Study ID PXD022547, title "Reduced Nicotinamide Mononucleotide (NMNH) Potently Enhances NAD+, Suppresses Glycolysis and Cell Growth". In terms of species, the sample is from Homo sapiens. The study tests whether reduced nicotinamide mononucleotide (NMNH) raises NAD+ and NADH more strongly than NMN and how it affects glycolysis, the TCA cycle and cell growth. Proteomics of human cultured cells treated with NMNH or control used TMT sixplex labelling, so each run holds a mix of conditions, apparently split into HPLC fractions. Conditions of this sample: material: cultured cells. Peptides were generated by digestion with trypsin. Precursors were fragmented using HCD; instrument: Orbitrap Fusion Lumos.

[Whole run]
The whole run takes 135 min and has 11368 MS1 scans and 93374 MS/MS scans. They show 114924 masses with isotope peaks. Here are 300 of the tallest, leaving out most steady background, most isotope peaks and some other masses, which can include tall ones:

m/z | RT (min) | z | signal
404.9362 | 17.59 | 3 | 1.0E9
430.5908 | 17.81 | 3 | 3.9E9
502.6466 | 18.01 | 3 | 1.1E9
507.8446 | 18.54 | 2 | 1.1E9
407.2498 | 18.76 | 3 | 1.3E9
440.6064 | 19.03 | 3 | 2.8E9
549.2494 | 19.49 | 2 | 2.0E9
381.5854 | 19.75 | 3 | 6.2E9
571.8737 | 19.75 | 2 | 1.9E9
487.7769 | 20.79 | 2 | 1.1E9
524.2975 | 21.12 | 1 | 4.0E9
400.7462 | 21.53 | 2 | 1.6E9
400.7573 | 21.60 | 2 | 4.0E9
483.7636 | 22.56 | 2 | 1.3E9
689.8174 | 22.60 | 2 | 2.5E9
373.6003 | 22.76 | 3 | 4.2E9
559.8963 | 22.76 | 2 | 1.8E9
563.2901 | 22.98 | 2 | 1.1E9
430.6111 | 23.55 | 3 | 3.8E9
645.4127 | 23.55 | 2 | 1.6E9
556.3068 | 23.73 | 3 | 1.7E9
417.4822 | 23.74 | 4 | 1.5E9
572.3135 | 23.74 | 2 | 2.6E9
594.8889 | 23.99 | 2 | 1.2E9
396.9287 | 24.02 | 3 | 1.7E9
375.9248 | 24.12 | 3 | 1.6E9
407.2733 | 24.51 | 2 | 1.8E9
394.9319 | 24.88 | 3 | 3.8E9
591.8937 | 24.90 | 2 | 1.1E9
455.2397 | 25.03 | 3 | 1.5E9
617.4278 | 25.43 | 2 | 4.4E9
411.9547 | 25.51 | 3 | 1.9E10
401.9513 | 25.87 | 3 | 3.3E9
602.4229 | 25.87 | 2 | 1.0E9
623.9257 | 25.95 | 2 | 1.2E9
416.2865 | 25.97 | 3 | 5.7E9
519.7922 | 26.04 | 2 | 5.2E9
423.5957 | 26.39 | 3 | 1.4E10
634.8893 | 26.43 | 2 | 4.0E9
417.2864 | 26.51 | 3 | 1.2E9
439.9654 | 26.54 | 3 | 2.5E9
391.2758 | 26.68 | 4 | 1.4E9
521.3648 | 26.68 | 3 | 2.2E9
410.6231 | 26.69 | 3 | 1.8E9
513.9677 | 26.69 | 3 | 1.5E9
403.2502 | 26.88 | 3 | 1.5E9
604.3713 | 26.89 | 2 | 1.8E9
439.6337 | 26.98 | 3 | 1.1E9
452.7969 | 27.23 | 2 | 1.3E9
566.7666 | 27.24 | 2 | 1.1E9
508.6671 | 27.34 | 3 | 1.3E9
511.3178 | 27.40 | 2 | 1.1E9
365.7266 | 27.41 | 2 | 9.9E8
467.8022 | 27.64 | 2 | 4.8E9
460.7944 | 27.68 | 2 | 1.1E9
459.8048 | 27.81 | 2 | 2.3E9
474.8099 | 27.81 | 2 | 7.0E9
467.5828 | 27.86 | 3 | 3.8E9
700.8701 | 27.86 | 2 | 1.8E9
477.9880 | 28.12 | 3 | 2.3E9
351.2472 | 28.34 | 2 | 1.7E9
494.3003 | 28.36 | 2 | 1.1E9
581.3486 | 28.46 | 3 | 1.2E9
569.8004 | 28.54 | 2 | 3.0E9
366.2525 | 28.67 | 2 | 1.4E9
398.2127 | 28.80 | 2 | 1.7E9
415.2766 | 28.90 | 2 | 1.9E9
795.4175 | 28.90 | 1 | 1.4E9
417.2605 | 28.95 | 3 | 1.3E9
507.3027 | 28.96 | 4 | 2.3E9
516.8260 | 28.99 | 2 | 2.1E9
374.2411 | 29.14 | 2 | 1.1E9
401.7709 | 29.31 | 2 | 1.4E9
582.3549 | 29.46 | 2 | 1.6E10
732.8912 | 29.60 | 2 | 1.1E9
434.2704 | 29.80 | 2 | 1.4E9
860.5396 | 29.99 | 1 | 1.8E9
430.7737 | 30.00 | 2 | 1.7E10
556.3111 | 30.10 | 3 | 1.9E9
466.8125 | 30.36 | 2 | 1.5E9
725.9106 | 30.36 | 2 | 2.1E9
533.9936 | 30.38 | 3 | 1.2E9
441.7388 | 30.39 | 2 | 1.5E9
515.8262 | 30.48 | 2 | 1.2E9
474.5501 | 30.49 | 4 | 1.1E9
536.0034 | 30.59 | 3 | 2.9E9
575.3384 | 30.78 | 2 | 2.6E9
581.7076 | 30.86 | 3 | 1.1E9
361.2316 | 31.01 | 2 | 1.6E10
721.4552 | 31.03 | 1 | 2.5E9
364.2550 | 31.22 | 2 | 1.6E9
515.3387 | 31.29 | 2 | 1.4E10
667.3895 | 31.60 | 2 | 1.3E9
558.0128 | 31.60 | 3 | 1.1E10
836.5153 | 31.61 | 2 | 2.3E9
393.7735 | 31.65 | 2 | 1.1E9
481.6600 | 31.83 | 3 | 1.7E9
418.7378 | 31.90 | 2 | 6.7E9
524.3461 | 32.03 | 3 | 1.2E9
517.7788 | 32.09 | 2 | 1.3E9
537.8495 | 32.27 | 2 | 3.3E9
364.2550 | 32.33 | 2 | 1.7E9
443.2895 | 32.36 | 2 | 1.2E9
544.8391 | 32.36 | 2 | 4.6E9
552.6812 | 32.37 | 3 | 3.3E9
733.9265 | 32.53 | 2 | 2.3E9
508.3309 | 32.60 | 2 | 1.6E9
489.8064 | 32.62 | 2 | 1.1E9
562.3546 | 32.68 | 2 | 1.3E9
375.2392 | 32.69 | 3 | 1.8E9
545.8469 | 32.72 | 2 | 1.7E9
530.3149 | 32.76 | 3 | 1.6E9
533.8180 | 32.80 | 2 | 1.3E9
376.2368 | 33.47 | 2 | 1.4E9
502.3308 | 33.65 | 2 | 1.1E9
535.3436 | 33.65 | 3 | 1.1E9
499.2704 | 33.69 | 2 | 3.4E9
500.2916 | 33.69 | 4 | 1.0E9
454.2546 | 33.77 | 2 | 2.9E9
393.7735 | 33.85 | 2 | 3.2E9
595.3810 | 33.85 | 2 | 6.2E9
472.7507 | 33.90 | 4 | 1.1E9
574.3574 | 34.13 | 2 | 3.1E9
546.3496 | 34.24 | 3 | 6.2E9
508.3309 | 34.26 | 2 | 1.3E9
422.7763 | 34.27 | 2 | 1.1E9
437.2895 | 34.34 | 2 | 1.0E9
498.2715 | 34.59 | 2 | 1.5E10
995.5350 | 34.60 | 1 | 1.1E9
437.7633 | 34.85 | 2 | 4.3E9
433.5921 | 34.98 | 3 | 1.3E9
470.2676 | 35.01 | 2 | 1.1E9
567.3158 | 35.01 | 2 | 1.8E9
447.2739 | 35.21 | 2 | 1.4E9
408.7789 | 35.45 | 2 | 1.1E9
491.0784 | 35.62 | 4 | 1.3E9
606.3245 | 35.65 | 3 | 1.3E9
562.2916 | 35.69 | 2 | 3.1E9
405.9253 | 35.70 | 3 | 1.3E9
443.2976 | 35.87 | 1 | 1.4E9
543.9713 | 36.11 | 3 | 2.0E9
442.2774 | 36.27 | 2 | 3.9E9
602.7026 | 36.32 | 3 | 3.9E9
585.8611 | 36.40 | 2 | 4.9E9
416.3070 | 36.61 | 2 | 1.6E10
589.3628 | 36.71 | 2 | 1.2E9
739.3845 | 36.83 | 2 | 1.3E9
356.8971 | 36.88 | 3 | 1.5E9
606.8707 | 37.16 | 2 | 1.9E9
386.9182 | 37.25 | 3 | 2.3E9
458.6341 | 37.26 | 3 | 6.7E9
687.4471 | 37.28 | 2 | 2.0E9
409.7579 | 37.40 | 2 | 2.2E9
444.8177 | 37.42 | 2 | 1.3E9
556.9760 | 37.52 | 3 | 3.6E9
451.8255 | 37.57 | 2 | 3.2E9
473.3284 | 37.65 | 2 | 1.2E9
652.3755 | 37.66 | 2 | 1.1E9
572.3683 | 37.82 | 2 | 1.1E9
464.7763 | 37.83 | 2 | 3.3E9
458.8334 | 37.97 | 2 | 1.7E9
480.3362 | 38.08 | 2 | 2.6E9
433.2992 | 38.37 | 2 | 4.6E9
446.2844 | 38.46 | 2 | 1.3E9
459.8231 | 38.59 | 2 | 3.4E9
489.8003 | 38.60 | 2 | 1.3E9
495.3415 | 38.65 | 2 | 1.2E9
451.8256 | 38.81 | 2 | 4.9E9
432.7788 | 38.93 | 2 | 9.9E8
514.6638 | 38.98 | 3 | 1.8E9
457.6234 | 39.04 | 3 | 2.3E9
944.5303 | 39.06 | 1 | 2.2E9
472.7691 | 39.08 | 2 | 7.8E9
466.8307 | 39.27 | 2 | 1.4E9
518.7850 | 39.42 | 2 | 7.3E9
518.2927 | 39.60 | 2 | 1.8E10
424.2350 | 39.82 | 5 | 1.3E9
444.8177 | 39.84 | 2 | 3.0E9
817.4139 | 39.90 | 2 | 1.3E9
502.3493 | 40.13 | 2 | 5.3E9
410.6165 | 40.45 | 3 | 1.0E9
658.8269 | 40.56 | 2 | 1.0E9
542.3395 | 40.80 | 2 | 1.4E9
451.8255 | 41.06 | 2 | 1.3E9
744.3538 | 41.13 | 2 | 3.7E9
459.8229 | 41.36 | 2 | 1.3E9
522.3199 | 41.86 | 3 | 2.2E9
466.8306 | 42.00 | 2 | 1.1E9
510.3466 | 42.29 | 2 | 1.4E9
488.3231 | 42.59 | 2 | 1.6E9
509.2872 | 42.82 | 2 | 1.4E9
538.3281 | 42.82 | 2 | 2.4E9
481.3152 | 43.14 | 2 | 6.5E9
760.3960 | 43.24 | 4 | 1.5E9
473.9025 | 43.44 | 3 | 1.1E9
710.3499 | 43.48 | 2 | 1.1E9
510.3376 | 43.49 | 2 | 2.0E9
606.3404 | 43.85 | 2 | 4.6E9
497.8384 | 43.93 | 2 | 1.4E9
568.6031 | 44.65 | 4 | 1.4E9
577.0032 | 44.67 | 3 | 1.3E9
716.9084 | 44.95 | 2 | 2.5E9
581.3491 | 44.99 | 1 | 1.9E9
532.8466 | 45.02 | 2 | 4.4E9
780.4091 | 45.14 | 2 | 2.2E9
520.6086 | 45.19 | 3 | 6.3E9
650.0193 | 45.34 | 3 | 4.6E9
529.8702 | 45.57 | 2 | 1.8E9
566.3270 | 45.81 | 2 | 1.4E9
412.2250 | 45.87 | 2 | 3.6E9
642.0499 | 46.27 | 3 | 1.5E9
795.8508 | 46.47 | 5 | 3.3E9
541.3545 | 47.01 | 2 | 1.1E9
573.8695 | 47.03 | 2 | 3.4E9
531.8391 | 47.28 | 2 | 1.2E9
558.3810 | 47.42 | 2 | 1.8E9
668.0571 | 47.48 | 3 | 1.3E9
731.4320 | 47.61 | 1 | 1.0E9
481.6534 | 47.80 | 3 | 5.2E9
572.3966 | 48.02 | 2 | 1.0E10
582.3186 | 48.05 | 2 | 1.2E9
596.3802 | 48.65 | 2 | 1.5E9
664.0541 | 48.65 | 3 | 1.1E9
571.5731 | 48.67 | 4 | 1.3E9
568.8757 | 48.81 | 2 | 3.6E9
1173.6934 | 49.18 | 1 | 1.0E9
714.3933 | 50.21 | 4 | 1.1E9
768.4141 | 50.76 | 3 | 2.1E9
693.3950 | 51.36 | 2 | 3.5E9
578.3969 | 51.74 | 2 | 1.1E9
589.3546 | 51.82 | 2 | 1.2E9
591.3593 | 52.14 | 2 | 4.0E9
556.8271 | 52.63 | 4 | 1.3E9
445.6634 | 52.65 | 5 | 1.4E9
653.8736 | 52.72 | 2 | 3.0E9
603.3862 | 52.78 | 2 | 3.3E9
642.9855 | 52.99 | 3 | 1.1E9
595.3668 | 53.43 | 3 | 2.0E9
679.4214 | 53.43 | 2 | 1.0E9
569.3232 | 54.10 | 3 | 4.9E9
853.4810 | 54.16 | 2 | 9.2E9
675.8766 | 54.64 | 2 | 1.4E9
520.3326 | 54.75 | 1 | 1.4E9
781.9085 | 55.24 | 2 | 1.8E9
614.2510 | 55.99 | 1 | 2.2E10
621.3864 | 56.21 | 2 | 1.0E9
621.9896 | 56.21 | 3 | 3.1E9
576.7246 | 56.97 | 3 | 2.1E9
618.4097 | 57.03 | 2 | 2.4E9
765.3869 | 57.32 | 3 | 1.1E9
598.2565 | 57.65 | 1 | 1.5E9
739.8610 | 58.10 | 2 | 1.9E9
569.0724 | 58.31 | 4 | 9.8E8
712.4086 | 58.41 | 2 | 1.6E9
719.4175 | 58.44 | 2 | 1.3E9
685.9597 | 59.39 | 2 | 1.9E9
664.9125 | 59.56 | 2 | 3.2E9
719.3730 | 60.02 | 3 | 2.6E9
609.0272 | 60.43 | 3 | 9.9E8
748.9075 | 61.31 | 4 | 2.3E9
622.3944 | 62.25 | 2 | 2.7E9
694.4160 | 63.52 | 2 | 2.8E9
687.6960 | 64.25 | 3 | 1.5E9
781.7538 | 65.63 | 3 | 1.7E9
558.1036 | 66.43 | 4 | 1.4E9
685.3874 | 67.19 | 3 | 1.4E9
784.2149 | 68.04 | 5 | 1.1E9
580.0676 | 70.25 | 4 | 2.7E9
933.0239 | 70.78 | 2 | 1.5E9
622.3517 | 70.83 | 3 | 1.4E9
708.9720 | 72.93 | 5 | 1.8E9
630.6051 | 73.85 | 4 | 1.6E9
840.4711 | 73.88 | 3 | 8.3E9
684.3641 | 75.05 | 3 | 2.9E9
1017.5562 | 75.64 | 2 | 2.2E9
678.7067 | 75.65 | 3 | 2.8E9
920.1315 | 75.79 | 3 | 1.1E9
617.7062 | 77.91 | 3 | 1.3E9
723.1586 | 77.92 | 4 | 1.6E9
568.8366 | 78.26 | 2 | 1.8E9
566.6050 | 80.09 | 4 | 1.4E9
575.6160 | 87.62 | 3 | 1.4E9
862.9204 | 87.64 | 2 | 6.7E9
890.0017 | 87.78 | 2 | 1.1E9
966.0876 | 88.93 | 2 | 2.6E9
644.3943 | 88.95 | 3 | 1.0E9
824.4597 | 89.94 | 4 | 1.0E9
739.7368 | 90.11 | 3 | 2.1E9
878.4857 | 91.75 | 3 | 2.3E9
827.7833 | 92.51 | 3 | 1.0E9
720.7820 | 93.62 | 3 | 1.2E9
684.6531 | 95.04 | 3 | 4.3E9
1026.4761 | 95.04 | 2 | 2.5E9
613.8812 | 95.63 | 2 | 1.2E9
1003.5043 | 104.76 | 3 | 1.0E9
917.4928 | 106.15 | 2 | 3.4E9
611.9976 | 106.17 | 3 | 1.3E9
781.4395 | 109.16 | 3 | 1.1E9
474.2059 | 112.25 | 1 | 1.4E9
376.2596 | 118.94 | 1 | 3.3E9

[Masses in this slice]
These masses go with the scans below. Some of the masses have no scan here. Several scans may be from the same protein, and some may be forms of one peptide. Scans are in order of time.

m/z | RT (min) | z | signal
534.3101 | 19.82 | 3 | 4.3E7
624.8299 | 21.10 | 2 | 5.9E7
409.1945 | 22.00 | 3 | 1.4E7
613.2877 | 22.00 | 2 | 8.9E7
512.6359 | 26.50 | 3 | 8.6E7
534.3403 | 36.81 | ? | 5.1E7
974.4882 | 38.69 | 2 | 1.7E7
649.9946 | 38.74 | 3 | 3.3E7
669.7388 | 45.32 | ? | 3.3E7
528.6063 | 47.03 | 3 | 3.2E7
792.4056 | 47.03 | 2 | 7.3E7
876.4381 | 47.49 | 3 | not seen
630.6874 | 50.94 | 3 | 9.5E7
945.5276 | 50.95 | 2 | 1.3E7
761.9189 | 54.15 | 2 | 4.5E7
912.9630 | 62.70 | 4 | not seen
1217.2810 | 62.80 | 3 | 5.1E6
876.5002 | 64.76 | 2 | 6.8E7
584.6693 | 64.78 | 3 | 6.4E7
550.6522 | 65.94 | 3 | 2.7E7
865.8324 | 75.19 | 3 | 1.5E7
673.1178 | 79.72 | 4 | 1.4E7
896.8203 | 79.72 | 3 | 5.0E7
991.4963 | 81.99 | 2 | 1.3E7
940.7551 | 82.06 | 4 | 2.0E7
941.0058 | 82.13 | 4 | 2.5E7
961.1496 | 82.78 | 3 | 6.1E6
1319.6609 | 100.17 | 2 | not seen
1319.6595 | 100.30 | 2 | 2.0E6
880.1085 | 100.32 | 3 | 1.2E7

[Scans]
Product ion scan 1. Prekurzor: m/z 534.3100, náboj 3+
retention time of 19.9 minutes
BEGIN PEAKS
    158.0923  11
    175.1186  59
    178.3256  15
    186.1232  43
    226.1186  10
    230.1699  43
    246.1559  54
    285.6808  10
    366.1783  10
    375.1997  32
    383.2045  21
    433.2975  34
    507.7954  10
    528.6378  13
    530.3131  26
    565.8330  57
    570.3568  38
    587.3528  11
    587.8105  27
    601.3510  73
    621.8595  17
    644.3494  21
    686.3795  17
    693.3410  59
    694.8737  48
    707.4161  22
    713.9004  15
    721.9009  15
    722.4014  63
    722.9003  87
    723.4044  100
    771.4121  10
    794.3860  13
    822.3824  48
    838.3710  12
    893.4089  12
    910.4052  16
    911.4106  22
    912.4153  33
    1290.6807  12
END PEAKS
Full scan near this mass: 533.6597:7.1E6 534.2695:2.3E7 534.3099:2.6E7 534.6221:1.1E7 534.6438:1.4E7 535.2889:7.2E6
Peptide matches:
  [+229.1629]-ENK[+229.1629]GATAAPQR: 0.99
Protein: WW domain-binding protein 11 (WBP11, Q9Y2W2)
Fragment assignments: 601.3510 (b8++) | 175.1186 (y1+) | 565.8330 (b7++) | 230.1699 (whole tag) | 530.3131 (b6++) | 383.2045 (y3-NH3+) | 621.8595 (y10++) | 713.9004 (b10++) | 528.6378 (prec-NH3+++) | 158.0923 (y1-NH3+) | 771.4121 (y8+)

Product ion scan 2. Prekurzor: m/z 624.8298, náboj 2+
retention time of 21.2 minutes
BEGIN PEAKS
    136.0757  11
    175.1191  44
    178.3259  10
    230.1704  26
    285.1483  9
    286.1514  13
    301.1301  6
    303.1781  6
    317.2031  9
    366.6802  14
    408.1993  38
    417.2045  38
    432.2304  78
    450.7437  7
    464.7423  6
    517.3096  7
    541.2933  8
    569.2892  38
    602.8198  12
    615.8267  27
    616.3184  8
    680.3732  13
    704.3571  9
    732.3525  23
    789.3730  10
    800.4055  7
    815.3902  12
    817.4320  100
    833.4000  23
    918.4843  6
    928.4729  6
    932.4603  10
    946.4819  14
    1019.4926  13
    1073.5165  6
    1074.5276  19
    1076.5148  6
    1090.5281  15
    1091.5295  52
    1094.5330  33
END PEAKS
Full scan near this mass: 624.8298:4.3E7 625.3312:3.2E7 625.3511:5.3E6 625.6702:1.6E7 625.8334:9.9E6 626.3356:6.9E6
Peptide matches:
  [+229.1629]-SDHYTIQR: 0.99
Protein: Palladin (PALLD, Q8WX93)
Fragment assignments: 817.4320 (y6+) | 432.2304 (b2+) | 175.1191 (y1+) | 569.2892 (b3+) | 408.1993 (b5-H2O++) | 417.2045 (b5++) | 615.8267 (prec-H2O++) | 230.1704 (whole tag) | 732.3525 (b4+) | 833.4000 (b5+) | 366.6802 (b4++) | 946.4819 (b6+) | 680.3732 (y5+) | 286.1514 (y2-NH3+) | 815.3902 (b5-H2O+) | 136.0757 (Y immonium) | 932.4603 (y7+) | 317.2031 (b1+) | 704.3571 (a4+) | 616.3184 (prec-NH3++) | 541.2933 (a3+) | 517.3096 (y4+) | 800.4055 (y6-NH3+) | 301.1301 (internal HY) | 918.4843 (a6+) | 928.4729 (b6-H2O+) | 464.7423 (b6-H2O++) | 303.1781 (y2+)

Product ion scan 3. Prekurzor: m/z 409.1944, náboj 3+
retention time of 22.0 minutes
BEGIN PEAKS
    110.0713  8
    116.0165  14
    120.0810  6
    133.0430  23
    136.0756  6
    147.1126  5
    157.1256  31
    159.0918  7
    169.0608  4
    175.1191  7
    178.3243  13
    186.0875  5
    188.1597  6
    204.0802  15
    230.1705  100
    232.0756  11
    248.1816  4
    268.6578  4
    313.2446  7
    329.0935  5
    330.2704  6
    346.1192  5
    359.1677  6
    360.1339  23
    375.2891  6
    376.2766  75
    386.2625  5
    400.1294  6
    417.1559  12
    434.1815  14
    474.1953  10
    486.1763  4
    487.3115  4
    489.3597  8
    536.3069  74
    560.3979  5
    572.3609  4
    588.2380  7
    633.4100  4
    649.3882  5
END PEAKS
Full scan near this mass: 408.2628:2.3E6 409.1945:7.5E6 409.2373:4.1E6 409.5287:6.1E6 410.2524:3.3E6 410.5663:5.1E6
Peptide matches:
  C[+57.0215]AQGC[+57.0215]IC[+57.0215]K[+229.1629]: 0.99
Protein: Metallothionein-2 (MT2A, P02795) (or a close relative)
Fragment assignments: 230.1705 (whole tag) | 376.2766 (y1+) | 536.3069 (y2+) | 133.0430 (a1+) | 360.1339 (b3+) | 204.0802 (a2+) | 417.1559 (b4+) | 232.0756 (b2+) | 400.1294 (b4-NH3+) | 649.3882 (y3+) | 186.0875 (internal QG) | 346.1192 (internal QGC[+57.0215]) | 268.6578 (y2++)

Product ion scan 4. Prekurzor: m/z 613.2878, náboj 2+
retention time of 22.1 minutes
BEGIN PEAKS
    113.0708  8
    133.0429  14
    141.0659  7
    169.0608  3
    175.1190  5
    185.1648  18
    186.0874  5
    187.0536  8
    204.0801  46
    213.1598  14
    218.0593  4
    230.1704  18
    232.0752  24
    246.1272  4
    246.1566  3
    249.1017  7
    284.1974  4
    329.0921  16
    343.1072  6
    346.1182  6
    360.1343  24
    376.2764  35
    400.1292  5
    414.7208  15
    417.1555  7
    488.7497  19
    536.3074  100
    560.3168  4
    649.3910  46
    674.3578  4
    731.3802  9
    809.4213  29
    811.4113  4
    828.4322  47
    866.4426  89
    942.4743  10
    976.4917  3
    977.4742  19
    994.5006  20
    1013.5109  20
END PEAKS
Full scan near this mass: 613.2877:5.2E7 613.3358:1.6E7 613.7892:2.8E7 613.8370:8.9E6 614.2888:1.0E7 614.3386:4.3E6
Same neutral mass as scan 3, at another charge and at about the same time. The peaks in common include scan 3's b2+, b3+, b4+, y1+, y2+ and y3+.
Peptide matches:
  C[+57.0215]AQGC[+57.0215]IC[+57.0215]K[+229.1629]: 0.99
Protein: Metallothionein-2 (MT2A, P02795) (or a close relative)
Fragment assignments: 536.3074 (y2+) | 866.4426 (y5+) | 649.3910 (y3+) | 204.0801 (a2+) | 376.2764 (y1+) | 809.4213 (y4+) | 360.1343 (b3+) | 232.0752 (b2+) | 994.5006 (y6+) | 977.4742 (y6-NH3+) | 230.1704 (whole tag) | 133.0429 (a1+) | 417.1555 (b4+) | 346.1182 (internal QGC[+57.0215]) | 343.1072 (b3-NH3+) | 186.0874 (internal QG) | 400.1292 (b4-NH3+) | 218.0593 (internal GC[+57.0215])

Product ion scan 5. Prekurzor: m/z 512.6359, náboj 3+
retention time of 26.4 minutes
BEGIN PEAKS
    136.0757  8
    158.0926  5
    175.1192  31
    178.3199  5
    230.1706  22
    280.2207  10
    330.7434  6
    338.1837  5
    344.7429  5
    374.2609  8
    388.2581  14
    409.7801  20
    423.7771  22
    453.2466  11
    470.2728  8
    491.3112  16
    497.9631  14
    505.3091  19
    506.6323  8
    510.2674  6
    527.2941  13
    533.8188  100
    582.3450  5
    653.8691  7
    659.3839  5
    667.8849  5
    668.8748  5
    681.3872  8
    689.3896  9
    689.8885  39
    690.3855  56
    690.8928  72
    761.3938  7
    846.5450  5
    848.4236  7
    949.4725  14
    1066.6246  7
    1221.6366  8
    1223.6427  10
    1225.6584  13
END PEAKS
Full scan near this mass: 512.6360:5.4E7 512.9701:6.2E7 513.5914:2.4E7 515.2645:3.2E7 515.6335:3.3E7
Peptide matches:
  [+229.1629]-K[+229.1629]TSAYGPPTR: 0.99
Protein: WW domain-binding protein 11 (WBP11, Q9Y2W2)
Fragment assignments: 533.8188 (b6++) | 175.1192 (y1+) | 230.1706 (whole tag) | 423.7771 (b4++) | 505.3091 (b5++) | 388.2581 (b3++) | 949.4725 (y9+) | 527.2941 (y5+) | 453.2466 (y4-NH3+) | 506.6323 (prec-H2O+++) | 470.2728 (y4+) | 136.0757 (Y immonium) | 1066.6246 (b6+) | 761.3938 (y7+) | 848.4236 (y8+) | 510.2674 (y5-NH3+) | 344.7429 (b2++) | 582.3450 (b7++) | 158.0926 (y1-NH3+) | 846.5450 (b4+)

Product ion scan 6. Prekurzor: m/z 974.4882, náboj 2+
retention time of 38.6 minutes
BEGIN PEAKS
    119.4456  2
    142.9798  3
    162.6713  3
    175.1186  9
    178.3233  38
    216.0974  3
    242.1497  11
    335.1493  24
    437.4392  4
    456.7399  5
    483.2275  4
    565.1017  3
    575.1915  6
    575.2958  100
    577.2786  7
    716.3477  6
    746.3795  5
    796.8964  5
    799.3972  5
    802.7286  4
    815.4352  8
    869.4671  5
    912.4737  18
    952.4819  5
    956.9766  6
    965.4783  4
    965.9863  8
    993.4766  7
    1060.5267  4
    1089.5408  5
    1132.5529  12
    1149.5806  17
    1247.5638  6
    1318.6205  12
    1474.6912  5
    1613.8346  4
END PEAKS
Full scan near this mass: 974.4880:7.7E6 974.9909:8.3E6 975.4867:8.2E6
Peptide matches:
  LQNTGVADGYPVRLEC[+57.0215]R: 0.90
Protein: Palladin (PALLD, Q8WX93)
Fragment assignments: 575.2958 (y9++) | 335.1493 (y2+) | 912.4737 (y7-NH3+) | 1149.5806 (y9+) | 1132.5529 (y9-NH3+) | 1318.6205 (y11-NH3+) | 242.1497 (b2+) | 175.1186 (y1+) | 965.9863 (prec-NH3++) | 577.2786 (y4+) | 1247.5638 (y10-NH3+) | 716.3477 (y5-NH3+) | 746.3795 (y13++) | 796.8964 (y14++) | 1474.6912 (y13-NH3+) | 799.3972 (b8+) | 965.4783 (prec-H2O++) | 1613.8346 (b15+) | 216.0974 (internal NT)

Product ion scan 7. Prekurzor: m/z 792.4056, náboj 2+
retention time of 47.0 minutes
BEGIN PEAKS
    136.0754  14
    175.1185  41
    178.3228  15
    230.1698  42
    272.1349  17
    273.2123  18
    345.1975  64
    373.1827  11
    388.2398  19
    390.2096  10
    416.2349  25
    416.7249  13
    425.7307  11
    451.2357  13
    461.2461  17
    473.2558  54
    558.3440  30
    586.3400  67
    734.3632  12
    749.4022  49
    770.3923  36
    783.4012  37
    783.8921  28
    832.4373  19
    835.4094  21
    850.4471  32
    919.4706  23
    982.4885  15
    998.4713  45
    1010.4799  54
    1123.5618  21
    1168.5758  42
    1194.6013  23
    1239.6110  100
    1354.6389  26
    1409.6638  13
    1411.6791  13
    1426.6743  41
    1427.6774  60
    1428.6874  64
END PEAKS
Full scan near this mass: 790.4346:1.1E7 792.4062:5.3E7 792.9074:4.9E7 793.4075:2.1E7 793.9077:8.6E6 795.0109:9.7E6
Peptide matches:
  [+229.1629]-DAGIYTC[+57.0215]IATNR: 0.99
Protein: Palladin (PALLD, Q8WX93)
Fragment assignments: 1239.6110 (y11+) | 586.3400 (b4+) | 345.1975 (b1+) | 473.2558 (b3+) | 1010.4799 (b7+) | 749.4022 (b5+) | 998.4713 (y8+) | 230.1698 (whole tag) | 1168.5758 (y10+) | 175.1185 (y1+) | 783.4012 (prec-H2O++) | 850.4471 (b6+) | 558.3440 (a4+) | 783.8921 (prec-NH3++) | 416.2349 (b2+) | 1194.6013 (b9+) | 835.4094 (y7+) | 1123.5618 (b8+) | 832.4373 (b6-H2O+) | 388.2398 (a2+) | 272.1349 (y2-NH3+) | 461.2461 (y4+) | 982.4885 (a7+) | 136.0754 (Y immonium) | 734.3632 (y6+) | 373.1827 (y3-NH3+) | 390.2096 (y3+)

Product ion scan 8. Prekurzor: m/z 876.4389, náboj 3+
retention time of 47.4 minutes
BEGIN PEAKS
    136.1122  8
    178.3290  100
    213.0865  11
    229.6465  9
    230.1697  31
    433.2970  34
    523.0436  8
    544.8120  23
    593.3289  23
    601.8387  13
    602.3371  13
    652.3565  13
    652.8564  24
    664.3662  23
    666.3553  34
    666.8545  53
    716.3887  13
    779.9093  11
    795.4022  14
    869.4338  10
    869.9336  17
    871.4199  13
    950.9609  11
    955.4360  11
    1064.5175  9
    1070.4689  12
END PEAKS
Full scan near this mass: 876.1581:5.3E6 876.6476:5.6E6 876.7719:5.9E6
Peptide matches:
  [+229.1629]-K[+229.1629]WAEDNEVQNC[+57.0215]MAC[+57.0215]GK[+229.1629]: 0.99
Protein: Early endosome antigen 1 (EEA1, Q15075)
Fragment assignments: 666.8545 (b7++ iso1) | 666.3553 (b7++) | 433.2970 (y2+) | 230.1697 (whole tag) | 664.3662 (y4+) | 544.8120 (b5++) | 593.3289 (y3+) | 795.4022 (y5+) | 602.3371 (b6++ iso1) | 601.8387 (b6++) | 779.9093 (b9++) | 955.4360 (y6+)

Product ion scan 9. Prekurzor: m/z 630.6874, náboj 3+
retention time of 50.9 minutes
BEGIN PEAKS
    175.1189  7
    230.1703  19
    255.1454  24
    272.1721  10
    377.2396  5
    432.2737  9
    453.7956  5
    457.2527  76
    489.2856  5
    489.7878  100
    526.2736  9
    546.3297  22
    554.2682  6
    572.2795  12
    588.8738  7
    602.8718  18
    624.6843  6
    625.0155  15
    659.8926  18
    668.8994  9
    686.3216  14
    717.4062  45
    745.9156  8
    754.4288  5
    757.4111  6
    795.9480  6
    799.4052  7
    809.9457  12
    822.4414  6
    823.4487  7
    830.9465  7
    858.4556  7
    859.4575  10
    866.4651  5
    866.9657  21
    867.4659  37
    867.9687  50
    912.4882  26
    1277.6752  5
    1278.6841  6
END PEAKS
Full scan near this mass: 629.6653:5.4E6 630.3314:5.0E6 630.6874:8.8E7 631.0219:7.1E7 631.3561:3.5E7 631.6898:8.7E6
Peptide matches:
  [+229.1629]-FK[+229.1629]EDLLNN[+0.9840]GQPR: 0.99
Protein: Palladin (PALLD, Q8WX93)
Fragment assignments: 489.7878 (b4++) | 457.2527 (y4+) | 717.4062 (b8++) | 912.4882 (y8+) | 255.1454 (y2-NH3+) | 546.3297 (b5++) | 230.1703 (whole tag) | 659.8926 (b7++) | 602.8718 (b6++) | 625.0155 (prec-NH3+++) | 686.3216 (y6+) | 572.2795 (y5+) | 809.9457 (b10++) | 272.1721 (y2+) | 432.2737 (b3++) | 745.9156 (b9++) | 799.4052 (y7+) | 175.1189 (y1+) | 624.6843 (prec-H2O+++) | 757.4111 (y11++) | 377.2396 (b1+)

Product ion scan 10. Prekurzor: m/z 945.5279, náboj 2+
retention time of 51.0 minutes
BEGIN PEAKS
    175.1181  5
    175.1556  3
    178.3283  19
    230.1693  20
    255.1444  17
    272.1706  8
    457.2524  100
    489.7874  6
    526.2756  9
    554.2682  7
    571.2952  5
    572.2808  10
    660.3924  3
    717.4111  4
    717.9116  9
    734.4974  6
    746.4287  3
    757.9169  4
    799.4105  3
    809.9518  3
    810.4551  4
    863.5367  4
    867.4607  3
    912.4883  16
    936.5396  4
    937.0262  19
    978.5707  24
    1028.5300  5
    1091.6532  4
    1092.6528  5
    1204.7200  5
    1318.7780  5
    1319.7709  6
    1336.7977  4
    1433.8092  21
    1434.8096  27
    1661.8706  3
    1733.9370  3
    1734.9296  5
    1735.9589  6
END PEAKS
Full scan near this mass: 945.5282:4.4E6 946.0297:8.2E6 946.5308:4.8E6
The same neutral mass as scan 9, in a different charge state and at about the same time. Recurring here: scan 9's b8++, b10++, y1+, y2+, y4+, y5+, y7+ and y8+.
Peptide matches:
  [+229.1629]-FK[+229.1629]EDLLNN[+0.9840]GQPR: 0.95
Protein: Palladin (PALLD, Q8WX93)
Fragment assignments: 457.2524 (y4+) | 1434.8096 (b8+ iso1) | 978.5707 (b4+) | 1433.8092 (b8+) | 230.1693 (whole tag) | 937.0262 (prec-NH3++) | 255.1444 (y2-NH3+) | 912.4883 (y8+) | 572.2808 (y5+) | 272.1706 (y2+) | 1319.7709 (b7+ iso1) | 734.4974 (b2+) | 175.1181 (y1+) | 1204.7200 (b6+) | 1092.6528 (b5+ iso1) | 1318.7780 (b7+) | 1091.6532 (b5+) | 810.4551 (b10++ iso1) | 717.4111 (b8++) | 936.5396 (prec-H2O++) | 863.5367 (b3+) | 809.9518 (b10++) | 799.4105 (y7+)

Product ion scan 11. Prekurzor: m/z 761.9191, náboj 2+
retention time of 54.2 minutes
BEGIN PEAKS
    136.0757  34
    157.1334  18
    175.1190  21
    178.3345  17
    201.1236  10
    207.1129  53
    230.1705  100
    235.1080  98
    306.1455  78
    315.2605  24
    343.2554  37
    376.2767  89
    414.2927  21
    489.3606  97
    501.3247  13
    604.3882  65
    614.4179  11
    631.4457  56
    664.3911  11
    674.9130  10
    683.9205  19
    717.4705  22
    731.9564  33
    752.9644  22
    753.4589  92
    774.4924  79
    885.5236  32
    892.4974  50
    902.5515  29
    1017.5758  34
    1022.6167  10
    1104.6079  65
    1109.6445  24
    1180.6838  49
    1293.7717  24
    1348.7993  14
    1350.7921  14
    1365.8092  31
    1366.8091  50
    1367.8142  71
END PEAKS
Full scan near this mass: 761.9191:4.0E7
Peptide matches:
  YAALSDQGLDIK[+229.1629]: 0.99
Protein: Palladin (PALLD, Q8WX93)
Fragment assignments: 230.1705 (whole tag) | 235.1080 (b2+) | 489.3606 (y2+) | 376.2767 (y1+) | 774.4924 (y5+) | 306.1455 (b3+) | 1104.6079 (y8+) | 604.3882 (y3+) | 207.1129 (a2+) | 136.0757 (Y immonium) | 1017.5758 (y7+) | 885.5236 (y6-NH3+) | 902.5515 (y6+) | 717.4705 (y4+) | 201.1236 (internal LS)

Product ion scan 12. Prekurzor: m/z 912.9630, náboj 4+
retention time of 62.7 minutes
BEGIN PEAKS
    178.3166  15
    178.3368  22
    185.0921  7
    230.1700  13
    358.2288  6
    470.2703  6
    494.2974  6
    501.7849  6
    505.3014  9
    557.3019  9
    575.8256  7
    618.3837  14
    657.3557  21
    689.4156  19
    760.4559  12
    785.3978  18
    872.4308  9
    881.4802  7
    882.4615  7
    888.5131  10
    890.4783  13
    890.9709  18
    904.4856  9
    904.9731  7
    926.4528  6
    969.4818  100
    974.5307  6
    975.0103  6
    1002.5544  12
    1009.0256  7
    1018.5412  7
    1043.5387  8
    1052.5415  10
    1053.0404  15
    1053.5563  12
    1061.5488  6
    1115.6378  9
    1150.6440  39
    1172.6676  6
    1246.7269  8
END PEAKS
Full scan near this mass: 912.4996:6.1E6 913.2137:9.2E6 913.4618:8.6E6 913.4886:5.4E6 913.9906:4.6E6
Peptide matches:
  [+229.1629]-QFIAAQNLGPASGHGTPASSPSSSSLPSPMSPTPR: 0.99
Protein: Palladin (PALLD, Q8WX93)
Fragment assignments: 969.4818 (y9+) | 689.4156 (b4+) | 785.3978 (y7+) | 1053.0404 (b20-NH3++) | 618.3837 (b3+) | 890.4783 (b16++) | 230.1700 (whole tag) | 1002.5544 (b7+) | 760.4559 (b5+) | 1052.5415 (b20-H2O++) | 888.5131 (b6+) | 872.4308 (y8+) | 557.3019 (y5+) | 505.3014 (b2+) | 1115.6378 (b8+) | 185.0921 (internal SP) | 1009.0256 (b19-H2O++) | 881.4802 (b16-H2O++) | 358.2288 (b1+) | 470.2703 (y4+) | 1061.5488 (b20++) | 1172.6676 (b9+) | 926.4528 (y19-H2O++) | 974.5307 (b18++)

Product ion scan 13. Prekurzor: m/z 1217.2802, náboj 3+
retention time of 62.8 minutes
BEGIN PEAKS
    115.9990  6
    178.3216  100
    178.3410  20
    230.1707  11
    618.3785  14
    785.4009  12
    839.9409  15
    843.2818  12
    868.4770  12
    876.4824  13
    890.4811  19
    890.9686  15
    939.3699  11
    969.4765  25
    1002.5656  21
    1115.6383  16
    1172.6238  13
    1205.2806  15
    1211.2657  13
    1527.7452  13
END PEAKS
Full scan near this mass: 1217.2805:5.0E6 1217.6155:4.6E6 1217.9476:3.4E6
Peptide matches:
  [+229.1629]-QFIAAQNLGPASGHGTPASSPSSSSLPSPMSPTPR selected as M+1: 0.60
Protein: Palladin (PALLD, Q8WX93), if the peptide is right
Fragment assignments: 969.4765 (y9+) | 1002.5656 (b7+) | 890.4811 (b16++) | 1115.6383 (b8+) | 839.9409 (b15++) | 618.3785 (b3+) | 1211.2657 (prec-NH3+++) | 1527.7452 (y15+) | 785.4009 (y7+) | 230.1707 (whole tag)

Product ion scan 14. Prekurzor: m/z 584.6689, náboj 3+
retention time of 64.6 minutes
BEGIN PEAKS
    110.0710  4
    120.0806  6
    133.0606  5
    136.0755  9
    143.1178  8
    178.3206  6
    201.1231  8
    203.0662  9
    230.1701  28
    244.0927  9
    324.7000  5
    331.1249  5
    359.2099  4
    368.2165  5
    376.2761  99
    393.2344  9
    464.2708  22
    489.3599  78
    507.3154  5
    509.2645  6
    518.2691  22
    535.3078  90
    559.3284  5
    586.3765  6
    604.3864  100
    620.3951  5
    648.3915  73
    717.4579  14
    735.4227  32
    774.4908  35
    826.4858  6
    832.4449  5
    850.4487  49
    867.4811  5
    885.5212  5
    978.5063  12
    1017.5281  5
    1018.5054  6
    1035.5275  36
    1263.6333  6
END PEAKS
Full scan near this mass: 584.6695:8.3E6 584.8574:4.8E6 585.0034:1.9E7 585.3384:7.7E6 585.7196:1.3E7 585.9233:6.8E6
Compared with scan 11, this peptide measures about 229.16 Da heavier. The peaks in common include scan 11's y1+, y2+, y3+ and y5+. Shifted by that mass: that scan's b2+ to 464.2708, b3+ to 535.3078.
Peptide matches:
  [+229.1629]-YAALSDQGLDIK[+229.1629]: 0.99
Protein: Palladin (PALLD, Q8WX93)
Fragment assignments: 604.3864 (y3+) | 376.2761 (y1+) | 535.3078 (b3+) | 489.3599 (y2+) | 648.3915 (b4+) | 850.4487 (b6+) | 1035.5275 (b8+) | 774.4908 (y5+) | 735.4227 (b5+) | 230.1701 (whole tag) | 464.2708 (b2+) | 978.5063 (b7+) | 203.0662 (internal SD) | 244.0927 (internal DQ) | 393.2344 (b1+) | 136.0755 (Y immonium) | 201.1231 (internal LS) | 586.3765 (y3-H2O+) | 1263.6333 (b10+) | 1018.5054 (b8-NH3+) | 507.3154 (a3+) | 620.3951 (a4+) | 1017.5281 (b8-H2O+) | 832.4449 (b6-H2O+) | 331.1249 (internal SDQ) | 885.5212 (y6-NH3+)

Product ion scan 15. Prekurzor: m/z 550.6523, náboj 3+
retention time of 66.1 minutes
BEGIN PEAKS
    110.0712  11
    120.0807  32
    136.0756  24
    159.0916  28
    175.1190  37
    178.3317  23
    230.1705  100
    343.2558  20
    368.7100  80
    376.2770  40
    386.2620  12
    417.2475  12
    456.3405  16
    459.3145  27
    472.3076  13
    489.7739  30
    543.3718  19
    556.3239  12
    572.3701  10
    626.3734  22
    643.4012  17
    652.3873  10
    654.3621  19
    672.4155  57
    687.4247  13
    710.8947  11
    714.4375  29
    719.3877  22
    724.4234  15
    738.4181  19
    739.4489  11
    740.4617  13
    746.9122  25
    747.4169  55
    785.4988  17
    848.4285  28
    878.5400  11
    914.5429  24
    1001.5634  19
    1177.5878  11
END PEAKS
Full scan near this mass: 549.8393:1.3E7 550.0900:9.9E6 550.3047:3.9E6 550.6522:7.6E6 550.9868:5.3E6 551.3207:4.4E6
Peptide matches:
  [+229.1629]-LISEIEYRLER: 0.99
Protein: Palladin (PALLD, Q8WX93)
Fragment assignments: 230.1705 (whole tag) | 368.7100 (y5++) | 672.4155 (b4+) | 175.1190 (y1+) | 489.7739 (y7++) | 848.4285 (y6-NH3+) | 914.5429 (b6+) | 136.0756 (Y immonium) | 719.3877 (y5-NH3+) | 343.2558 (b1+) | 738.4181 (b10++) | 543.3718 (b3+) | 785.4988 (b5+) | 456.3405 (b2+) | 417.2475 (y3+) | 556.3239 (y4-NH3+) | 1177.5878 (y9-NH3+)

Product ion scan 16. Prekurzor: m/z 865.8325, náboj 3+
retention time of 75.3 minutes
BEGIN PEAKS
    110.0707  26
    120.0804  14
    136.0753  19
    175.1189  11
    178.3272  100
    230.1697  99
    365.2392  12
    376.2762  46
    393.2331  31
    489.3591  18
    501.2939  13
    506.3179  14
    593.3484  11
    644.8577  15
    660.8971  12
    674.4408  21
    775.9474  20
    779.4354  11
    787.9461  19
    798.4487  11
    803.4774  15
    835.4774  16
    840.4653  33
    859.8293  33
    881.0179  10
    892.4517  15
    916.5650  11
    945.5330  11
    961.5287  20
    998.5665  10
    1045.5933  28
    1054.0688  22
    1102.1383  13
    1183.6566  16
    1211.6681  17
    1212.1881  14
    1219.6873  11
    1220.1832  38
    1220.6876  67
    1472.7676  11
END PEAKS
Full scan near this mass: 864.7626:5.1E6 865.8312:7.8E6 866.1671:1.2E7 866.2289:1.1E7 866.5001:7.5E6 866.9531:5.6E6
Peptide matches:
  [+229.1629]-YLSLEQK[+229.1629]TEELEGQIK[+229.1629]: 0.99
Protein: Early endosome antigen 1 (EEA1, Q15075)
Fragment assignments: 230.1697 (whole tag) | 376.2762 (y1+) | 840.4653 (b10++) | 859.8293 (prec-H2O+++) | 393.2331 (b1+) | 1054.0688 (b14++) | 674.4408 (y4+) | 961.5287 (b12++) | 775.9474 (b9++) | 136.0753 (Y immonium) | 489.3591 (y2+) | 835.4774 (b5+) | 803.4774 (y5+) | 506.3179 (b2+) | 1102.1383 (y15++) | 660.8971 (b7++) | 365.2392 (a1+) | 593.3484 (b3+) | 945.5330 (y12++) | 916.5650 (y6+) | 881.0179 (y11++)

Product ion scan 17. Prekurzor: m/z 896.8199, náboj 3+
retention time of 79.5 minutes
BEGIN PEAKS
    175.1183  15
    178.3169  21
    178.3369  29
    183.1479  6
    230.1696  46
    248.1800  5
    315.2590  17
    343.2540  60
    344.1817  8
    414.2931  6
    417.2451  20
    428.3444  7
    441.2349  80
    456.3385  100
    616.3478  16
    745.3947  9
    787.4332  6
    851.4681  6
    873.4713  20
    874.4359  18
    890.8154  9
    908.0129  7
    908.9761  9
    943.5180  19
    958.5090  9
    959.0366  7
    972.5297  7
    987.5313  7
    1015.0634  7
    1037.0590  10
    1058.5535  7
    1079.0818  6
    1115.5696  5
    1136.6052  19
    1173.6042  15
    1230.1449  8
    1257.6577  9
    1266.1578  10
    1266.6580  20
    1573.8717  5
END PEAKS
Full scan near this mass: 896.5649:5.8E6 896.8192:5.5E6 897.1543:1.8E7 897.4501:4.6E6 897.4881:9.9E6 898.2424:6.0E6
Peptide matches:
  [+229.1629]-IASDEEIQGTK[+229.1629]DAVIQDLER: 0.99
Protein: Palladin (PALLD, Q8WX93)
Fragment assignments: 343.2540 (b1+) | 230.1696 (whole tag) | 417.2451 (y3+) | 873.4713 (b12++) | 1136.6052 (b17++) | 943.5180 (y8+) | 874.4359 (b6+) | 315.2590 (a1+) | 616.3478 (b4+) | 1173.6042 (y19++) | 175.1183 (y1+) | 1037.0590 (y16++) | 890.8154 (prec-H2O+++) | 745.3947 (b5+) | 1257.6577 (b19++) | 958.5090 (b14++) | 908.9761 (b13++) | 1015.0634 (b15++) | 908.0129 (y14++) | 1058.5535 (y9+) | 972.5297 (y15++) | 987.5313 (b7+) | 787.4332 (y12++) | 1079.0818 (b16++) | 851.4681 (y13++) | 414.2931 (b2+) | 1115.5696 (b8+) | 1573.8717 (y12+)

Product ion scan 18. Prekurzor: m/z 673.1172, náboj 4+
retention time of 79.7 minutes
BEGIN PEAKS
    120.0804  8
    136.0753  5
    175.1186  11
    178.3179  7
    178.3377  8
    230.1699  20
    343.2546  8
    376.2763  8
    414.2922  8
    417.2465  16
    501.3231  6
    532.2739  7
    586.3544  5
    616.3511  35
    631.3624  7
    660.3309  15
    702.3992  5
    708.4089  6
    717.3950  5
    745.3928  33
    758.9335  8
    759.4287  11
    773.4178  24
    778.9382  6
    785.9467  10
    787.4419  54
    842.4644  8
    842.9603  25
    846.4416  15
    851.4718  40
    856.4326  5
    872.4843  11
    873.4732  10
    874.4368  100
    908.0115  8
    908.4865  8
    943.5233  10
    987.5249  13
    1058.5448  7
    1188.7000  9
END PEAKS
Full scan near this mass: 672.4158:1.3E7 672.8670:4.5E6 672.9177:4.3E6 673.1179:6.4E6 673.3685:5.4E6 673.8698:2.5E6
Peptide matches:
  [+229.1629]-IASDEEIQGTK[+229.1629]DAVIQDLER selected as M+1: 0.99
Protein: Palladin (PALLD, Q8WX93)
Fragment assignments: 874.4368 (b6+) | 787.4419 (y12++) | 851.4718 (y13++) | 616.3511 (b4+) | 745.3928 (b5+) | 842.9603 (y13-NH3++) | 773.4178 (y6+) | 230.1699 (whole tag) | 417.2465 (y3+) | 660.3309 (y5+) | 846.4416 (a6+) | 987.5249 (b7+) | 759.4287 (y11++ iso1) | 175.1186 (y1+) | 872.4843 (y7+) | 873.4732 (b12++) | 943.5233 (y8+) | 842.4644 (y13-H2O++) | 343.2546 (b1+) | 414.2922 (b2+) | 908.0115 (y14++) | 758.9335 (y11++) | 631.3624 (internal GTK[+229.1629]D) | 1058.5448 (y9+) | 532.2739 (y4+) | 501.3231 (b3+) | 708.4089 (y10++) | 717.3950 (a5+) | 856.4326 (b6-H2O+)

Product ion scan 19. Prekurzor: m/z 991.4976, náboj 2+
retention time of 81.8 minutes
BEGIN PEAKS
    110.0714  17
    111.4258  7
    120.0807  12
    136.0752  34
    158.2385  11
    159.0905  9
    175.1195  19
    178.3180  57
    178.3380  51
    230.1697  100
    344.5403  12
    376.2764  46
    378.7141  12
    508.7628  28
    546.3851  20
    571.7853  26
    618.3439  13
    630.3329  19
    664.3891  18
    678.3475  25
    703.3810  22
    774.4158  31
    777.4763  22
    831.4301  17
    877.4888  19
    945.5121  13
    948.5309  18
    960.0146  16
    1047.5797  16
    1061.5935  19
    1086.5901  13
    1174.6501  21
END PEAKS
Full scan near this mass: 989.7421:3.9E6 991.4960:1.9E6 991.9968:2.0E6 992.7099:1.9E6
Peptide matches: unidentified

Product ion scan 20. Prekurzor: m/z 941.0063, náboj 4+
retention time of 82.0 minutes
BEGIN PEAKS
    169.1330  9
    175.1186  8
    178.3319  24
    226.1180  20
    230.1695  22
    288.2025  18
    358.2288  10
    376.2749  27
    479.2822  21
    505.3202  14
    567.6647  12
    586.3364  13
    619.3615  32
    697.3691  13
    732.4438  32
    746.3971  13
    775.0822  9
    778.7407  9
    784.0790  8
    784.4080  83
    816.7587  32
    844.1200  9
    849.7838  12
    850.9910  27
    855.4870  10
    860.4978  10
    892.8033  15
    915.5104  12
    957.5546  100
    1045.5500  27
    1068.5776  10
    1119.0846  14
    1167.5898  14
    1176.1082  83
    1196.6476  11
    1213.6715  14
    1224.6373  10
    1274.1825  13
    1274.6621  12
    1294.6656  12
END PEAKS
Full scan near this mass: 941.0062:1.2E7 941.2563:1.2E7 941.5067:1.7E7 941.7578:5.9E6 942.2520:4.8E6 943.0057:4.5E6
Peptide matches:
  [+229.1629]-QIIRDMEK[+229.1629]LDEMEFNPVQQPQLNEK[+229.1629] selected as M+1: 0.99
Protein: WW domain-binding protein 11 (WBP11, Q9Y2W2)
Fragment assignments: 957.5546 (y6+) | 784.4080 (b15+++) | 1176.1082 (b15++) | 732.4438 (y4+) | 619.3615 (y3+) | 816.7587 (b16+++) | 850.9910 (b10++) | 1045.5500 (b13++) | 376.2749 (y1+) | 230.1695 (whole tag) | 479.2822 (y6++) | 226.1180 (internal QP) | 1213.6715 (y8+) | 505.3202 (y2+) | 1167.5898 (b15-NH3++) | 1119.0846 (b14++) | 1274.1825 (b17++) | 746.3971 (b14+++) | 697.3691 (b13+++) | 567.6647 (b10+++) | 849.7838 (b17+++) | 915.5104 (b11++) | 1196.6476 (y8-NH3+) | 1224.6373 (b16++) | 860.4978 (y5+) | 358.2288 (b1+) | 1068.5776 (y7-NH3+)

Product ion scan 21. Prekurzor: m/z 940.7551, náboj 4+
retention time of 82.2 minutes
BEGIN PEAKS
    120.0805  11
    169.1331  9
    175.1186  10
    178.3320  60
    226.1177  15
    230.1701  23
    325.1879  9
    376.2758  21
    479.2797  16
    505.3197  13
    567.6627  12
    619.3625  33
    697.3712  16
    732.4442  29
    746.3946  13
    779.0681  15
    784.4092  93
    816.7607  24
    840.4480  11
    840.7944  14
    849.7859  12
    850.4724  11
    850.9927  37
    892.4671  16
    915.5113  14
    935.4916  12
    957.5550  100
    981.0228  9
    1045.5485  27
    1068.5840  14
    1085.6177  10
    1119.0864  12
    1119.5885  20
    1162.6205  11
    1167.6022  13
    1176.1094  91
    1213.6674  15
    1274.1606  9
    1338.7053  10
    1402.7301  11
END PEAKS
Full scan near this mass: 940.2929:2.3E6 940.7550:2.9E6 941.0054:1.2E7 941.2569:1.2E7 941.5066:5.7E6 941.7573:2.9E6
Peptide matches:
  [+229.1629]-QIIRDMEK[+229.1629]LDEMEFNPVQQPQLNEK[+229.1629]: 0.99
Protein: WW domain-binding protein 11 (WBP11, Q9Y2W2)
Fragment assignments: 957.5550 (y6+) | 784.4092 (b15+++) | 1176.1094 (b15++) | 850.9927 (b10++) | 619.3625 (y3+) | 732.4442 (y4+) | 1045.5485 (b13++) | 816.7607 (b16+++) | 230.1701 (whole tag) | 376.2758 (y1+) | 1119.5885 (b14++ iso1) | 697.3712 (b13+++) | 892.4671 (b18+++) | 479.2797 (y6++) | 226.1177 (internal QP) | 1213.6674 (y8+) | 1068.5840 (y7-NH3+) | 915.5113 (b11++) | 746.3946 (b14+++) | 1167.6022 (b15-NH3++) | 505.3197 (y2+) | 1119.0864 (b14++) | 567.6627 (b10+++) | 849.7859 (b17+++) | 120.0805 (F immonium) | 1085.6177 (y7+) | 981.0228 (b12++) | 325.1879 (internal PVQ) | 1274.1606 (b17++)

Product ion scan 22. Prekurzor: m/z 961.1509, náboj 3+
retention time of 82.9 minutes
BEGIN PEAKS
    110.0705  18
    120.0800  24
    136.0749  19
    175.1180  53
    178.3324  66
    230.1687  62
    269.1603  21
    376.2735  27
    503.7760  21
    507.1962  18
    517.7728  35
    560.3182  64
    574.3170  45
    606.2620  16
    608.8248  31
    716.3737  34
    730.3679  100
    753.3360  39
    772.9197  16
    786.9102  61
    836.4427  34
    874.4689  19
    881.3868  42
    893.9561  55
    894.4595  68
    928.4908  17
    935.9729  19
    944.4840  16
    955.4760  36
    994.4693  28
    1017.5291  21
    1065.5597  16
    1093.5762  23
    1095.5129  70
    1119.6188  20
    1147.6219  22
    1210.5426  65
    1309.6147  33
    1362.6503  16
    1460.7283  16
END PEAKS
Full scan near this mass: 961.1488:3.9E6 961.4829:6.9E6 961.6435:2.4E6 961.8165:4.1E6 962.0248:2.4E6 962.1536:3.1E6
Peptide matches:
  [+229.1629]-HSVTGYGDC[+57.0215]AVGARYQDELTALLR: 0.35
Fragment assignments: 230.1687 (whole tag) | 175.1180 (y1+) | 955.4760 (prec-NH3+++) | 716.3737 (y12-NH3++) | 874.4689 (b6+) | 136.0749 (Y immonium) | 110.0705 (H immonium)

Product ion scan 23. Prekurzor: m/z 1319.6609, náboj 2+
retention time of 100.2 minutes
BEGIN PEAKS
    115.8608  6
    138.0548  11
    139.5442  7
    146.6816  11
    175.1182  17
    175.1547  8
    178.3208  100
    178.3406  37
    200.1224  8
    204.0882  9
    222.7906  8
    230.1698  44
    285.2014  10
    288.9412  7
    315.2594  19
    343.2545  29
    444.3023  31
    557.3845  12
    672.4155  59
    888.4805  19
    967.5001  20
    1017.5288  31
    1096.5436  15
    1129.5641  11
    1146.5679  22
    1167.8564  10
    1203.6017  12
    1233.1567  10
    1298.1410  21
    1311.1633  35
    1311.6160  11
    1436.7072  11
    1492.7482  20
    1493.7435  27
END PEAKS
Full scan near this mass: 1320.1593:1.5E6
Peptide matches:
  [+229.1629]-LTLDSEEEGPLEEC[+57.0215]LAYLTAR: 0.99
Protein: FAD synthase (FLAD1, Q8NFF5)
Fragment assignments: 672.4155 (b4+) | 230.1698 (whole tag) | 1311.1633 (prec-NH3++) | 444.3023 (b2+) | 1017.5288 (b7+) | 343.2545 (b1+) | 1493.7435 (y13+ iso1) | 1146.5679 (b8+) | 1492.7482 (y13+) | 967.5001 (y8+) | 888.4805 (b6+) | 315.2594 (a1+) | 175.1182 (y1+) | 1096.5436 (y9+) | 557.3845 (b3+) | 1203.6017 (b9+)

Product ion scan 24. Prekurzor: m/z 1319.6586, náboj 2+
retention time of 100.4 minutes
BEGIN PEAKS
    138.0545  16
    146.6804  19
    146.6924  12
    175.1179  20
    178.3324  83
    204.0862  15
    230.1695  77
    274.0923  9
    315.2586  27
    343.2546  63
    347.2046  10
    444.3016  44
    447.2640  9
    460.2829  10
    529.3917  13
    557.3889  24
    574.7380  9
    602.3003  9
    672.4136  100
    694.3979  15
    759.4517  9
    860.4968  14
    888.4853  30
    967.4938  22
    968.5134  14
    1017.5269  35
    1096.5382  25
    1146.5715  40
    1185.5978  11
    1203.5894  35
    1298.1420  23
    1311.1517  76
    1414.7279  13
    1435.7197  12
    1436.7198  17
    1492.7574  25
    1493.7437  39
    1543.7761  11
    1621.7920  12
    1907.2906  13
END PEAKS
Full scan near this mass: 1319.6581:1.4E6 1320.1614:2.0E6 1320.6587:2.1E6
The same precursor as scan 23 and at about the same time. Recurring here: that scan's b6+, b7+, b8+, b9+, y1+, y8+, y9+ and y13+.
Peptide matches:
  [+229.1629]-LTLDSEEEGPLEEC[+57.0215]LAYLTAR: 0.99
Protein: FAD synthase (FLAD1, Q8NFF5)
Fragment assignments: 672.4136 (b4+) | 230.1695 (whole tag) | 1311.1517 (prec-NH3++) | 343.2546 (b1+) | 444.3016 (b2+) | 1146.5715 (b8+) | 1203.5894 (b9+) | 1017.5269 (b7+) | 888.4853 (b6+) | 315.2586 (a1+) | 1096.5382 (y9+) | 1492.7574 (y13+) | 557.3889 (b3+) | 967.4938 (y8+) | 175.1179 (y1+) | 1436.7198 (y12+ iso1) | 694.3979 (y6+) | 860.4968 (a6+) | 529.3917 (a3+) | 1435.7197 (y12+) | 1621.7920 (y14+) | 1185.5978 (b9-H2O+) | 460.2829 (y4+) | 347.2046 (y3+) | 759.4517 (b5+)

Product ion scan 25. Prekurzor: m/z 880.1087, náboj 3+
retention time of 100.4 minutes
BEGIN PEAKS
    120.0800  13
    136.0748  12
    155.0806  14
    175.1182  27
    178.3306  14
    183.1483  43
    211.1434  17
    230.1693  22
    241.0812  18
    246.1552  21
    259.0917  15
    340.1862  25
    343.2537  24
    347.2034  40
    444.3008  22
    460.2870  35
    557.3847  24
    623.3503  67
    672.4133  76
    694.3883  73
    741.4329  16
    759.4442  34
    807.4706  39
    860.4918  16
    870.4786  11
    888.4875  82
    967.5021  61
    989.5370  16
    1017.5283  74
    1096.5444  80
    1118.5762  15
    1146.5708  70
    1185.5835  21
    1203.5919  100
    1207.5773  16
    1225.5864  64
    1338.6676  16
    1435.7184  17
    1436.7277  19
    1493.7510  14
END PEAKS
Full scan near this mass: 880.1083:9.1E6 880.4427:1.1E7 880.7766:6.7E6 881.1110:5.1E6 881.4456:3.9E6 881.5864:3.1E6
Same neutral mass as scan 24, at another charge and at about the same time. Shared peaks include that scan's b9+, y1+, y3+, y4+, y6+, y8+, y9+ and y12+.
Peptide matches:
  [+229.1629]-LTLDSEEEGPLEEC[+57.0215]LAYLTAR: 0.99
Protein: FAD synthase (FLAD1, Q8NFF5)
Fragment assignments: 1203.5919 (b9+) | 888.4875 (b6+) | 1096.5444 (y9+) | 672.4133 (b4+) | 1017.5283 (b7+) | 694.3883 (y6+) | 1146.5708 (b8+) | 623.3503 (y5+) | 1225.5864 (y10+) | 967.5021 (y8+) | 183.1483 (internal PL-CO) | 347.2034 (y3+) | 807.4706 (y7+) | 460.2870 (y4+) | 759.4442 (b5+) | 175.1182 (y1+) | 340.1862 (internal PLE) | 557.3847 (b3+) | 343.2537 (b1+) | 444.3008 (b2+) | 230.1693 (whole tag) | 1185.5835 (b9-H2O+) | 246.1552 (y2+) | 1436.7277 (y12+ iso1) | 241.0812 (internal EE-H2O) | 1435.7184 (y12+) | 211.1434 (internal PL) | 741.4329 (b5-H2O+) | 1338.6676 (y11+) | 989.5370 (a7+) | 860.4918 (a6+) | 1207.5773 (y10-H2O+) | 1118.5762 (a8+) | 259.0917 (internal EE) | 155.0806 (internal GP) | 136.0748 (Y immonium) | 870.4786 (b6-H2O+)

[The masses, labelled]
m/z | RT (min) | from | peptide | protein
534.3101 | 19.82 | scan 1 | [+229.1629]-ENK[+229.1629]GATAAPQR | WBP11
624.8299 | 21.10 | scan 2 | [+229.1629]-SDHYTIQR | PALLD
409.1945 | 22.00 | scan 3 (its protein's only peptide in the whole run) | C[+57.0215]AQGC[+57.0215]IC[+57.0215]K[+229.1629] | MT2A (or a close relative) (rests on one peptide)
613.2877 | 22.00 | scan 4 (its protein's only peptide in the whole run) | C[+57.0215]AQGC[+57.0215]IC[+57.0215]K[+229.1629] | MT2A (or a close relative) (rests on one peptide)
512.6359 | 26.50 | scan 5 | [+229.1629]-K[+229.1629]TSAYGPPTR | WBP11
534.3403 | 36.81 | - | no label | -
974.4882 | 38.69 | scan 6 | LQNTGVADGYPVRLEC[+57.0215]R | PALLD
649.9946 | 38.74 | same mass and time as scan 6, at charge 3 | LQNTGVADGYPVRLEC[+57.0215]R | PALLD
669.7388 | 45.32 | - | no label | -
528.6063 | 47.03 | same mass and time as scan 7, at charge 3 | [+229.1629]-DAGIYTC[+57.0215]IATNR | PALLD
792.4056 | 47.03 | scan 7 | [+229.1629]-DAGIYTC[+57.0215]IATNR | PALLD
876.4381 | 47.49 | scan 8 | [+229.1629]-K[+229.1629]WAEDNEVQNC[+57.0215]MAC[+57.0215]GK[+229.1629] | EEA1
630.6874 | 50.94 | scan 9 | [+229.1629]-FK[+229.1629]EDLLNN[+0.9840]GQPR | PALLD
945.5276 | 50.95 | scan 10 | [+229.1629]-FK[+229.1629]EDLLNN[+0.9840]GQPR | PALLD
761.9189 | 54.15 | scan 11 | YAALSDQGLDIK[+229.1629] | PALLD
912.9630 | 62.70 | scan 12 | [+229.1629]-QFIAAQNLGPASGHGTPASSPSSSSLPSPMSPTPR | PALLD
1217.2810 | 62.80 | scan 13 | [+229.1629]-QFIAAQNLGPASGHGTPASSPSSSSLPSPMSPTPR selected as M+1 (uncertain) | PALLD, if the peptide is right
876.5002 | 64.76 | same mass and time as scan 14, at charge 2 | [+229.1629]-YAALSDQGLDIK[+229.1629] | PALLD
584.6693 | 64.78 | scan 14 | [+229.1629]-YAALSDQGLDIK[+229.1629] | PALLD
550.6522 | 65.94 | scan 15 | [+229.1629]-LISEIEYRLER | PALLD
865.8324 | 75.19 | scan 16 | [+229.1629]-YLSLEQK[+229.1629]TEELEGQIK[+229.1629] | EEA1
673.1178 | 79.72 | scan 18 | [+229.1629]-IASDEEIQGTK[+229.1629]DAVIQDLER selected as M+1 | PALLD
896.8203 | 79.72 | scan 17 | [+229.1629]-IASDEEIQGTK[+229.1629]DAVIQDLER | PALLD
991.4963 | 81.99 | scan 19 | no label | -
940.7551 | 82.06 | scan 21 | [+229.1629]-QIIRDMEK[+229.1629]LDEMEFNPVQQPQLNEK[+229.1629] | WBP11
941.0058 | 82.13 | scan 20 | [+229.1629]-QIIRDMEK[+229.1629]LDEMEFNPVQQPQLNEK[+229.1629] selected as M+1 | WBP11
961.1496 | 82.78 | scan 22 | [+229.1629]-HSVTGYGDC[+57.0215]AVGARYQDELTALLR (only a guess) | -
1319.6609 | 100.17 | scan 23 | [+229.1629]-LTLDSEEEGPLEEC[+57.0215]LAYLTAR | FLAD1
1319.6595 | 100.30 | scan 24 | [+229.1629]-LTLDSEEEGPLEEC[+57.0215]LAYLTAR | FLAD1
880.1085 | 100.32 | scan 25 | [+229.1629]-LTLDSEEEGPLEEC[+57.0215]LAYLTAR | FLAD1

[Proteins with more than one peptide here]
- Scans 1, 5, 20 and 21: 3 peptides of WW domain-binding protein 11 (WBP11, Q9Y2W2). These scans cover residues 52-76, 169-178 and 588-598 of its 641 residues.
- Scans 2, 6, 7, 9, 10, 11, 12, 14, 15, 17 and 18: 8 peptides of Palladin (PALLD, Q8WX93). These scans cover residues 736-770, 891-910, 914-925, 968-978, 1045-1052, 1202-1213, 1240-1256 and 1348-1359 of its 1383 residues. Scan 13 may belong here too.
- Scans 8 and 16: 2 peptides of Early endosome antigen 1 (EEA1, Q15075). These scans cover residues 718-733 and 1348-1363 of its 1411 residues.